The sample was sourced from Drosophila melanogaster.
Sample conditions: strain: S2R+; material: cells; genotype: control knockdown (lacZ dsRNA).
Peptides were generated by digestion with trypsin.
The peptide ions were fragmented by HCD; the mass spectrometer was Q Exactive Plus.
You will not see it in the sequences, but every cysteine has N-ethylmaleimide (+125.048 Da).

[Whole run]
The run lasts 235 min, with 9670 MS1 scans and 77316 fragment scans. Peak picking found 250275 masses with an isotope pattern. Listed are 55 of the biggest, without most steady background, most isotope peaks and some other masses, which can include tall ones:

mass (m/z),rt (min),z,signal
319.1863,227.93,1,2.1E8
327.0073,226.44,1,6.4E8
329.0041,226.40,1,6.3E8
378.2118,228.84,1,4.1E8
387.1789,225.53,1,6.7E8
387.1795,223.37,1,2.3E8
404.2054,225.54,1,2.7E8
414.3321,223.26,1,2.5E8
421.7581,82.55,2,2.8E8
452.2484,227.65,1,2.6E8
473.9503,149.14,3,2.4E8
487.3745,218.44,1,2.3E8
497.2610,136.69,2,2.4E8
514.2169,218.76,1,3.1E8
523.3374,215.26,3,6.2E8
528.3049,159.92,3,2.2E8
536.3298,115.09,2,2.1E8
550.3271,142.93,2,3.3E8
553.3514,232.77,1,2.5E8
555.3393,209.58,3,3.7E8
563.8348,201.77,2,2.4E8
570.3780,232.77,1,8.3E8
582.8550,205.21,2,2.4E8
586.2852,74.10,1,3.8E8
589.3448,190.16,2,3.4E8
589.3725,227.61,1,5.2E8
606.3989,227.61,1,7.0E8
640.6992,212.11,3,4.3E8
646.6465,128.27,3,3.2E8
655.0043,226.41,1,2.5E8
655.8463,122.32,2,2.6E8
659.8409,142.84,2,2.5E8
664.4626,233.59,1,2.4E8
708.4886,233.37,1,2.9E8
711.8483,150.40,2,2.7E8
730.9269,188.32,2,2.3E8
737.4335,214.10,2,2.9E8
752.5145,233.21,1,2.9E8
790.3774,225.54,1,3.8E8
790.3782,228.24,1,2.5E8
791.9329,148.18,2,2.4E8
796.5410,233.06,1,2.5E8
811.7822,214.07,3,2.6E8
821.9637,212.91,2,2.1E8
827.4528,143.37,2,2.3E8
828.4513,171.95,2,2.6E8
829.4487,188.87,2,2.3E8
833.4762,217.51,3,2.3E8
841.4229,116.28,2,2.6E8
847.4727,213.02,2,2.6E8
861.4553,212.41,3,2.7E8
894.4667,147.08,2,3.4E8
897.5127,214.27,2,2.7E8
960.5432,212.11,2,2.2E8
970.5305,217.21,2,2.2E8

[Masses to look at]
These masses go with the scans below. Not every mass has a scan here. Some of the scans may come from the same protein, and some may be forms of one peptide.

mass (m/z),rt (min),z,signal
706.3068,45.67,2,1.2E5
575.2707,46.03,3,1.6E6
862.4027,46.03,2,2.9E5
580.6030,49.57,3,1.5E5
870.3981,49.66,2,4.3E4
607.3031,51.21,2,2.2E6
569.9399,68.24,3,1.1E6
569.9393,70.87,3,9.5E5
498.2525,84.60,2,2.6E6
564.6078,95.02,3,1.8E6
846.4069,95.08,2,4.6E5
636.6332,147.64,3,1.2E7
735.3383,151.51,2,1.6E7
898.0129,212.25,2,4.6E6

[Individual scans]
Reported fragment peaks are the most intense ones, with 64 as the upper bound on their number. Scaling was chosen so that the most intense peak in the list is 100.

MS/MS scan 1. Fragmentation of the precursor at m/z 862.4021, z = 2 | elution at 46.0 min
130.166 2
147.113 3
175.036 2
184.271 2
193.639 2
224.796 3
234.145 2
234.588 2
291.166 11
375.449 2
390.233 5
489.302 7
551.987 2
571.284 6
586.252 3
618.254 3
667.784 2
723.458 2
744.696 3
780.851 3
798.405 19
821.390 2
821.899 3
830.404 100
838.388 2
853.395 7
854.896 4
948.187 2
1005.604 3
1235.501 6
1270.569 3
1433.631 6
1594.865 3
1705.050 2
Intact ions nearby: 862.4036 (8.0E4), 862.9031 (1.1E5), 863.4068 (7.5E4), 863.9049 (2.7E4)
Top candidate: VGREEPAM[Oxidation]SM[Oxidation]DVVGSK
Chance of being right: 0.90
Peak assignments: 147.113 y1+; 234.145 y2+; 291.166 y3+; 390.233 y4+; 489.302 y5+; 571.284 b5+; 618.254 b11++; 667.784 b12++; 830.404 parent-CH4SO++; 853.395 parent-H2O++; 1235.501 b11+; 1270.569 b12-CH4SO+; 1433.631 b13+

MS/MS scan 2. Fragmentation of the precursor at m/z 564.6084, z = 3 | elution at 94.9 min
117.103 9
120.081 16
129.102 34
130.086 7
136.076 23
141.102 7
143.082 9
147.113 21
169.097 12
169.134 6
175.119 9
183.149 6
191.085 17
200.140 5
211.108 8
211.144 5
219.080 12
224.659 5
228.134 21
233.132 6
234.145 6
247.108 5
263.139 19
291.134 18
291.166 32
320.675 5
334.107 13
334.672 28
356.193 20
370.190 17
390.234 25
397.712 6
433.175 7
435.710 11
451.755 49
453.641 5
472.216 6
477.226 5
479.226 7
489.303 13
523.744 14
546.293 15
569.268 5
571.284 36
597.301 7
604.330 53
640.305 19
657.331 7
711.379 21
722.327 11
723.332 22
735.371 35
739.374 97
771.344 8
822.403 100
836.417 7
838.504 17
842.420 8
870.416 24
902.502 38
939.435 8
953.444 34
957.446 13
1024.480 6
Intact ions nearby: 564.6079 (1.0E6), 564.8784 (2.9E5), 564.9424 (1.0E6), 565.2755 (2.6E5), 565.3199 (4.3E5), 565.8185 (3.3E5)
Compared with scan 1, this peptide measures about 31.99 Da lighter. The peaks in common include scan 1's b5+, y1+, y2+, y3+, y4+ and y5+.
Top candidate: VGREEPAMSMDVVGSK
Chance of being right: 0.99
Peak assignments: 129.102 a2+; 130.086 y1-NH3+; 141.102 int(PA-CO); 147.113 y1+; 169.097 int(PA); 191.085 int(MS-CO); 219.080 int(MS); 234.145 y2+; 291.166 y3+; 334.107 int(SMD); 334.672 b6++; 370.190 b7++; 390.234 y4+; 433.175 int(SMDV); 435.710 b8++; 472.216 int(GREE); 477.226 y9++; 479.226 b9++; 489.303 y5+; 571.284 b5+; 604.330 y6+; 711.379 a7+; 735.371 y7+; 739.374 b7+; 822.403 y8+; 842.420 a8+; 870.416 b8+; 939.435 b9-H2O+; 953.444 y9+; 957.446 b9+; 1024.480 y10+

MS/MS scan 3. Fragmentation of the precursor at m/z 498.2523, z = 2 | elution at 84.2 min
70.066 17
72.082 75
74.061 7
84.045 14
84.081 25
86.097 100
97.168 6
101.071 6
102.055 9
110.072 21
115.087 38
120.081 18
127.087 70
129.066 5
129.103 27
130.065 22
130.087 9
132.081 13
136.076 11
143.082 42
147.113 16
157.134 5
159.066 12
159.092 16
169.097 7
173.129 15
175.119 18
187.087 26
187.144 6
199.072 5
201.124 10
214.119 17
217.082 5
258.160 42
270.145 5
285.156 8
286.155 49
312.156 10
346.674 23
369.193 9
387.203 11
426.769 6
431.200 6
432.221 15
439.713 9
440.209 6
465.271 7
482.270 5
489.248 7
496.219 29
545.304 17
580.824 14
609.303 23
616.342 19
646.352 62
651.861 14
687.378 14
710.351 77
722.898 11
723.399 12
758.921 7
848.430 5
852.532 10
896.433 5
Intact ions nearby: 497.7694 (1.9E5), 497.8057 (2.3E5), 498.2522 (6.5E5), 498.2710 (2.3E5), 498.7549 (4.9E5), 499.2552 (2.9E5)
Top candidate: VWTISSM[Oxidation]R
Chance of being right: 0.99
Peak assignments: 72.082 Imm-V; 74.061 Imm-T; 86.097 Imm-L/I; 159.092 Imm-W; 173.129 int(IS-CO); 175.119 y1+; 201.124 int(IS); 258.160 a2+; 286.155 b2+; 346.674 y6-H2O++; 369.193 b3-H2O+; 387.203 b3+; 432.221 y4-CH4SO+; 439.713 y7-H2O++; 440.209 y7-NH3++; 489.248 parent-H2O++; 496.219 y4+; 545.304 y5-CH4SO+; 609.303 y5+; 646.352 y6-CH4SO+; 710.351 y6+; 896.433 y7+

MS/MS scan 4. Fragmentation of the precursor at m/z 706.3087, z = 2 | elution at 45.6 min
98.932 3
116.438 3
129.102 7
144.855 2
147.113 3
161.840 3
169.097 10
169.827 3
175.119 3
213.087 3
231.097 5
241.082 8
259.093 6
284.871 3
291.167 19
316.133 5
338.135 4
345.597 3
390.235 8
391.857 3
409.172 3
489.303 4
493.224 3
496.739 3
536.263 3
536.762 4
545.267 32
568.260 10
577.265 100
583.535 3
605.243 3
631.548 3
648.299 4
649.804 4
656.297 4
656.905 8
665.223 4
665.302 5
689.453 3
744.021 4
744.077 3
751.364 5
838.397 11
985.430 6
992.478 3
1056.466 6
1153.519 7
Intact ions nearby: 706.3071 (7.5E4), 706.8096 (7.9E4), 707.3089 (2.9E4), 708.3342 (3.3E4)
Relative to scan 1, the neutral mass is about 312.19 Da lighter. Recurring here: that scan's y1+, y3+, y4+ and y5+. Shifted by that mass: that scan's b5+ to 259.093 (b2+ here).
Top candidate: EEPAM[Oxidation]SM[Oxidation]DVVGSK
Chance of being right: 0.99
Peak assignments: 129.102 y1-H2O+; 147.113 y1+; 169.097 int(PA); 231.097 a2+; 241.082 b2-H2O+; 259.093 b2+; 291.167 y3+; 316.133 int(PAM[Oxidation]); 338.135 b3-H2O+; 390.235 y4+; 409.172 b4-H2O+; 489.303 y5+; 493.224 y9++; 545.267 y11-CH4SO++; 568.260 y11-H2O++; 577.265 y11++; 665.223 int(PAM[Oxidation]SM[Oxidation]D); 751.364 y7+; 838.397 y8+; 985.430 y9+; 1056.466 y10+; 1153.519 y11+

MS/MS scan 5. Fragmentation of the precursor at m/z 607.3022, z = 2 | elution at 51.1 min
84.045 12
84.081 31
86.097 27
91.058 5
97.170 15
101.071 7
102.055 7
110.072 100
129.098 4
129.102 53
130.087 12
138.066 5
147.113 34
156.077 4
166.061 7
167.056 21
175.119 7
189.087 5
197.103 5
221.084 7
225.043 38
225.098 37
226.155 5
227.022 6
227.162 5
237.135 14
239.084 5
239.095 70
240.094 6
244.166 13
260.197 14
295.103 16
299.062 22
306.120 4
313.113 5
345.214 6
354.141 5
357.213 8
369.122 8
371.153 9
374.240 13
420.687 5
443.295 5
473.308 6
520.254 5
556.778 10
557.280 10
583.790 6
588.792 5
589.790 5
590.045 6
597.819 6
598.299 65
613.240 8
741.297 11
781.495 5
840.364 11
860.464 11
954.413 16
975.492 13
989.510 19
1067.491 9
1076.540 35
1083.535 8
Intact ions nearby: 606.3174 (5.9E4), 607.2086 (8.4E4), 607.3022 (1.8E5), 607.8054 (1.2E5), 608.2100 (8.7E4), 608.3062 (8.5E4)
Top candidate: HSEMQQVNLK
Chance of being right: 0.99
Peak assignments: 84.045 Imm-E-H2O; 84.081 Imm-K-NH3; 86.097 Imm-L/I; 101.071 Imm-Q; 102.055 Imm-E; 110.072 Imm-H; 129.102 y1-H2O+; 130.087 y1-NH3+; 147.113 y1+; 197.103 a2+; 225.098 b2+; 260.197 y2+; 354.141 b3+; 357.213 y3-NH3+; 371.153 b6++; 374.240 y3+; 420.687 b7++; 473.308 y4+; 598.299 parent-H2O++; 613.240 b5+; 741.297 b6+; 840.364 b7+; 860.464 y7+; 954.413 b8+; 989.510 y8+; 1067.491 b9+; 1076.540 y9+

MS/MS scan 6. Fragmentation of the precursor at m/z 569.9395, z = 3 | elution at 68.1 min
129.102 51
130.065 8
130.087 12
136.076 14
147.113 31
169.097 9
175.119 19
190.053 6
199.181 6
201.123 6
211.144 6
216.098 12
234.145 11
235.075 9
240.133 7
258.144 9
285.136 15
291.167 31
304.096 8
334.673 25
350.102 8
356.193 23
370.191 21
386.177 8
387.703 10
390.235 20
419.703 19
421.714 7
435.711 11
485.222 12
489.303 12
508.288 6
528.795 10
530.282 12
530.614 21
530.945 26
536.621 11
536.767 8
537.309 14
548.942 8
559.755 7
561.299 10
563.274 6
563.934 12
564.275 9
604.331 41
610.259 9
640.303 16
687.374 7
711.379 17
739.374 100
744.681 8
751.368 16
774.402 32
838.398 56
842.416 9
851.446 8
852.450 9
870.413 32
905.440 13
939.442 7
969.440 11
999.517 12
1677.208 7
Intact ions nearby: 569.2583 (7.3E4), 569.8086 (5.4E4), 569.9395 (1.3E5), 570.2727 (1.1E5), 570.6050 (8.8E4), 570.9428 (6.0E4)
Against scan 1, this peptide measures about 15.99 Da lighter. Shared peaks include that scan's y1+, y2+, y3+, y4+ and y5+. Moved by the same mass, divided by the ion's charge: that scan's b11++ to 610.259.
Top candidate: VGREEPAMSM[Oxidation]DVVGSK
Chance of being right: 0.99
Peak assignments: 129.102 a2+; 130.087 y1-NH3+; 147.113 y1+; 169.097 int(PA); 234.145 y2+; 235.075 int(SM[Oxidation]); 291.167 y3+; 334.673 b6++; 350.102 int(SM[Oxidation]D); 370.191 b7++; 387.703 y8-CH4SO++; 390.235 y4+; 419.703 y8++; 435.711 b8++; 485.222 y9++; 489.303 y5+; 563.934 parent-H2O+++; 604.331 y6+; 610.259 b11++; 711.379 a7+; 739.374 b7+; 751.368 y7+; 774.402 y8-CH4SO+; 838.398 y8+; 842.416 a8+; 870.413 b8+; 905.440 y9-CH4SO+; 939.442 b9-H2O+; 969.440 y9+

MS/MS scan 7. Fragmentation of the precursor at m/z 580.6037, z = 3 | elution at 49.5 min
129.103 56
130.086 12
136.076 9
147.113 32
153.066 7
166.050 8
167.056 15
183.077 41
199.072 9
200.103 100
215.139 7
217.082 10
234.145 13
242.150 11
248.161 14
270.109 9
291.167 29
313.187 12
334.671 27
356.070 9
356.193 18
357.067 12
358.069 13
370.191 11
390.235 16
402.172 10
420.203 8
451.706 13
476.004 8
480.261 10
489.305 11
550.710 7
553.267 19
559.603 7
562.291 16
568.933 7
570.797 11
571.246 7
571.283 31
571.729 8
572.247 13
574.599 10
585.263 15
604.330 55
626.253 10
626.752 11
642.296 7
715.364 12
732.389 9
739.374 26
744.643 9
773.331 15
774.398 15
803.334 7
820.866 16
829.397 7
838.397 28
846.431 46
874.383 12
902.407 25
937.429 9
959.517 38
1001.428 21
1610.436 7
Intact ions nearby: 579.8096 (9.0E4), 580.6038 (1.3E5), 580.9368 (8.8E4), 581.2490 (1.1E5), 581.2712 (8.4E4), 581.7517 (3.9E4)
Against scan 1, this peptide measures about 16.00 Da heavier. Recurring here: scan 1's b5+, y1+, y2+, y3+, y4+ and y5+. Shifted by that mass, divided by the ion's charge: that scan's b11++ to 626.253.
Top candidate: VGREEPAM[Dioxidation]SM[Oxidation]DVVGSK
Chance of being right: 0.90
Peak assignments: 129.103 a2+; 130.086 y1-NH3+; 147.113 y1+; 234.145 y2+; 291.167 y3+; 334.671 b6++; 370.191 b7++; 390.235 y4+; 451.706 b8++; 489.305 y5+; 553.267 b5-H2O+; 571.283 b5+; 574.599 parent-H2O+++; 585.263 y11++; 604.330 y6+; 626.253 b11++; 626.752 b11++ isotope; 739.374 b7+; 774.398 y8-CH4SO+; 820.866 y15++; 838.397 y8+; 902.407 b8+; 937.429 y9-CH4SO+; 1001.428 y9+

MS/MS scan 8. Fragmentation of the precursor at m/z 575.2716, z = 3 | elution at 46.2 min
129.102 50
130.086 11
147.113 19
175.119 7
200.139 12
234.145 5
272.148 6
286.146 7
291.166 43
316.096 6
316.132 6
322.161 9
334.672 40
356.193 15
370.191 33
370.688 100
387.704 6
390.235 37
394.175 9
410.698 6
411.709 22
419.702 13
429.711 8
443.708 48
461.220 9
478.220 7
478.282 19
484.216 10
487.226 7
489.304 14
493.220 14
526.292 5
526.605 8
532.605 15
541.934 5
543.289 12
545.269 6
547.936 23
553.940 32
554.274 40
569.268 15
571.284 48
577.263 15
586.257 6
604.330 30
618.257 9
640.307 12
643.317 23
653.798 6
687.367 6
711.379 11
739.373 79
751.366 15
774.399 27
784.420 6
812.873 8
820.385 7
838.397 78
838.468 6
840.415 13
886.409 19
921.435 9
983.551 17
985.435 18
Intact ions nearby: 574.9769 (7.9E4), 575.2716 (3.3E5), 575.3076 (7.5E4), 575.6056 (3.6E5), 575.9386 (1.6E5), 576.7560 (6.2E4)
Same neutral mass as scan 1, at another charge and at about the same time. The peaks in common include that scan's b5+, b11++, y1+, y2+, y3+, y4+ and y5+.
Top candidate: VGREEPAM[Oxidation]SM[Oxidation]DVVGSK
Chance of being right: 0.99
Peak assignments: 129.102 a2+; 130.086 y1-NH3+; 147.113 y1+; 234.145 y2+; 286.146 b5++; 291.166 y3+; 316.132 int(PAM[Oxidation]); 334.672 b6++; 370.191 b7++; 387.704 y8-CH4SO++; 390.235 y4+; 410.698 y8-H2O++; 419.702 y8++; 443.708 b8++; 461.220 y9-CH4SO++; 478.220 b9-H2O++; 484.216 y9-H2O++; 487.226 b9++; 489.304 y5+; 493.220 y9++; 543.289 a5+; 545.269 y11-CH4SO++; 553.940 parent-CH4SO+++; 554.274 parent-CH4SO+++ isotope; 569.268 parent-H2O+++; 571.284 b5+; 577.263 y11++; 604.330 y6+; 618.257 b11++; 687.367 y7-CH4SO+; 711.379 a7+; 739.373 b7+; 751.366 y7+; 774.399 y8-CH4SO+; 812.873 y15++; 820.385 y8-H2O+; 838.397 y8+; 886.409 b8+; 921.435 y9-CH4SO+; 985.435 y9+

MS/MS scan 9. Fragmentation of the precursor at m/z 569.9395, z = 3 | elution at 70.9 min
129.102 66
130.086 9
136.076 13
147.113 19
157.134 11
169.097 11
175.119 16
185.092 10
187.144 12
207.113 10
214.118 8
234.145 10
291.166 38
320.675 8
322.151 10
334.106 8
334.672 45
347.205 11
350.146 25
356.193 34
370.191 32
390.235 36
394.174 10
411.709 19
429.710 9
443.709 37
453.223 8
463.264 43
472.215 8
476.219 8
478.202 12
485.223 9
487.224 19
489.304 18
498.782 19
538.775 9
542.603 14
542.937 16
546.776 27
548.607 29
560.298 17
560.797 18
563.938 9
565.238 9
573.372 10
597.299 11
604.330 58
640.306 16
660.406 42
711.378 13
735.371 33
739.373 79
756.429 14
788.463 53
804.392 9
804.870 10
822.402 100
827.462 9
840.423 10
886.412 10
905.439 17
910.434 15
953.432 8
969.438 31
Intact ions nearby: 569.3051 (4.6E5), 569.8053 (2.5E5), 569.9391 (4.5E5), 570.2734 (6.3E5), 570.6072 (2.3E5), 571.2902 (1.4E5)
Same precursor as scan 6, but 3 min later. A modification may sit on another residue here, which would move the fragments between the two sites. Recurring here: that scan's y1+, y2+, y3+, y4+, y5+, y6+, y9+ and y9++.
Top candidate: VGREEPAM[Oxidation]SMDVVGSK
Chance of being right: 0.99
Peak assignments: 129.102 a2+; 130.086 y1-NH3+; 147.113 y1+; 169.097 int(PA); 234.145 y2+; 291.166 y3+; 334.106 int(SMD); 334.672 b6++; 370.191 b7++; 390.235 y4+; 411.709 y8++; 443.709 b8++; 453.223 y9-CH4SO++; 472.215 int(GREE); 476.219 y9-H2O++; 485.223 y9++; 487.224 b9++; 489.304 y5+; 548.607 parent-CH4SO+++; 563.938 parent-H2O+++; 604.330 y6+; 711.378 a7+; 735.371 y7+; 739.373 b7+; 804.392 y8-H2O+; 804.870 y15++; 822.402 y8+; 886.412 b8+; 905.439 y9-CH4SO+; 969.438 y9+

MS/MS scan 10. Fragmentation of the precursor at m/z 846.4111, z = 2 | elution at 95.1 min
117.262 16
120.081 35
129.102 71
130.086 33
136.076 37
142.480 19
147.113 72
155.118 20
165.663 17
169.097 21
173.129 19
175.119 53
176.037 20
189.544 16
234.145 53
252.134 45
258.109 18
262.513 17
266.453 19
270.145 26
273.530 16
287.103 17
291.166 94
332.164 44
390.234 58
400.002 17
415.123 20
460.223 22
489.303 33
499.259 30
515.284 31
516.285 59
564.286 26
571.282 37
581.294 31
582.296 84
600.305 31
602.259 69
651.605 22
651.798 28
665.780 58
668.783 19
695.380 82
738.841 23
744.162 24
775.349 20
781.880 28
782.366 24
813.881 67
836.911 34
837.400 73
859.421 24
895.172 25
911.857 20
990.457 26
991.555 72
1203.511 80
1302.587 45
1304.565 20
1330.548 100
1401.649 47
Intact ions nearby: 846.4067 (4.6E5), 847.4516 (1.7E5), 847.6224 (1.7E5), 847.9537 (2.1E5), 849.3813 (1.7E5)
Same neutral mass as scan 2, in a different charge state and at about the same time. The peaks in common include that scan's b5+, y1+, y2+, y3+, y4+ and y5+.
Top candidate: VGREEPAMSMDVVGSK
Chance of being right: 0.90
Peak assignments: 129.102 a2+; 130.086 y1-NH3+; 147.113 y1+; 234.145 y2+; 291.166 y3+; 390.234 y4+; 489.303 y5+; 571.282 b5+; 602.259 b11++; 651.798 b12++; 837.400 parent-H2O++; 1203.511 b11+; 1302.587 b12+; 1401.649 b13+

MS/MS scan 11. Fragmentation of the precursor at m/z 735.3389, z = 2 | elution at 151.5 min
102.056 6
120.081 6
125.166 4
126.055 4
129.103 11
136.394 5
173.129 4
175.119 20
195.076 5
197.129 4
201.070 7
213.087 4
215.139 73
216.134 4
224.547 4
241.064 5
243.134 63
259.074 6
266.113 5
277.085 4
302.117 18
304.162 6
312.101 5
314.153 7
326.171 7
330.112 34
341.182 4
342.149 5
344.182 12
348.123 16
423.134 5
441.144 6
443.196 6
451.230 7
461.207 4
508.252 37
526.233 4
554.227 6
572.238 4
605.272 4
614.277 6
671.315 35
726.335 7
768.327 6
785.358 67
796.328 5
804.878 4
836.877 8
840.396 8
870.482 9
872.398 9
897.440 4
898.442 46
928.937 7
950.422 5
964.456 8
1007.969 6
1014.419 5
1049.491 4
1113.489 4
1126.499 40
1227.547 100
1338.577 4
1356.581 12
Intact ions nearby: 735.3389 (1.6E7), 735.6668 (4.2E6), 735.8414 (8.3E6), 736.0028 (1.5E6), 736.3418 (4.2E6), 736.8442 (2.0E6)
Top candidate: LETCLNYGFER
Chance of being right: 0.99
Peak assignments: 102.056 Imm-E; 120.081 Imm-F; 175.119 y1+; 215.139 a2+; 243.134 b2+; 302.117 int(TC-CO); 304.162 y2+; 312.101 int(TC-H2O); 314.153 int(CL-CO); 326.171 b3-H2O+; 330.112 int(TC); 342.149 int(CL); 344.182 b3+; 443.196 int(TCL); 451.230 y3+; 508.252 y4+; 554.227 b4-H2O+; 572.238 b4+; 605.272 y9-H2O++; 614.277 y9++; 671.315 y5+; 726.335 parent-H2O++; 768.327 y6-NH3+; 785.358 y6+; 898.442 y7+; 1126.499 y8+; 1227.547 y9+; 1338.577 y10-H2O+; 1356.581 y10+

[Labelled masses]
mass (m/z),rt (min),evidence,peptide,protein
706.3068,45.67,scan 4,EEPAM[Oxidation]SM[Oxidation]DVVGSK,beta'COP
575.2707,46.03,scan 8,VGREEPAM[Oxidation]SM[Oxidation]DVVGSK,beta'COP
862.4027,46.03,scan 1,VGREEPAM[Oxidation]SM[Oxidation]DVVGSK,beta'COP
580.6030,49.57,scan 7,VGREEPAM[Dioxidation]SM[Oxidation]DVVGSK,beta'COP
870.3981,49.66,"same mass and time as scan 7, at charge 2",VGREEPAM[Dioxidation]SM[Oxidation]DVVGSK,beta'COP
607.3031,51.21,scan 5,HSEMQQVNLK,beta'COP
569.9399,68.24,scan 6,VGREEPAMSM[Oxidation]DVVGSK,beta'COP
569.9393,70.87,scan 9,VGREEPAM[Oxidation]SMDVVGSK,beta'COP
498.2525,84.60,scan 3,VWTISSM[Oxidation]R,beta'COP
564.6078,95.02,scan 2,VGREEPAMSMDVVGSK,beta'COP
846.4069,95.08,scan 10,VGREEPAMSMDVVGSK,beta'COP
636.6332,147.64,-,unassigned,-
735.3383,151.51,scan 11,LETCLNYGFER,beta'COP
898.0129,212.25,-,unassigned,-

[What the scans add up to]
- Scans 1, 2, 3, 4, 5, 6, 7, 8, 9, 10 and 11: 5 peptides of Coatomer subunit beta' (beta'COP, O62621). These scans cover residues 263-281, 299-314 and 320-329 of its 914 residues.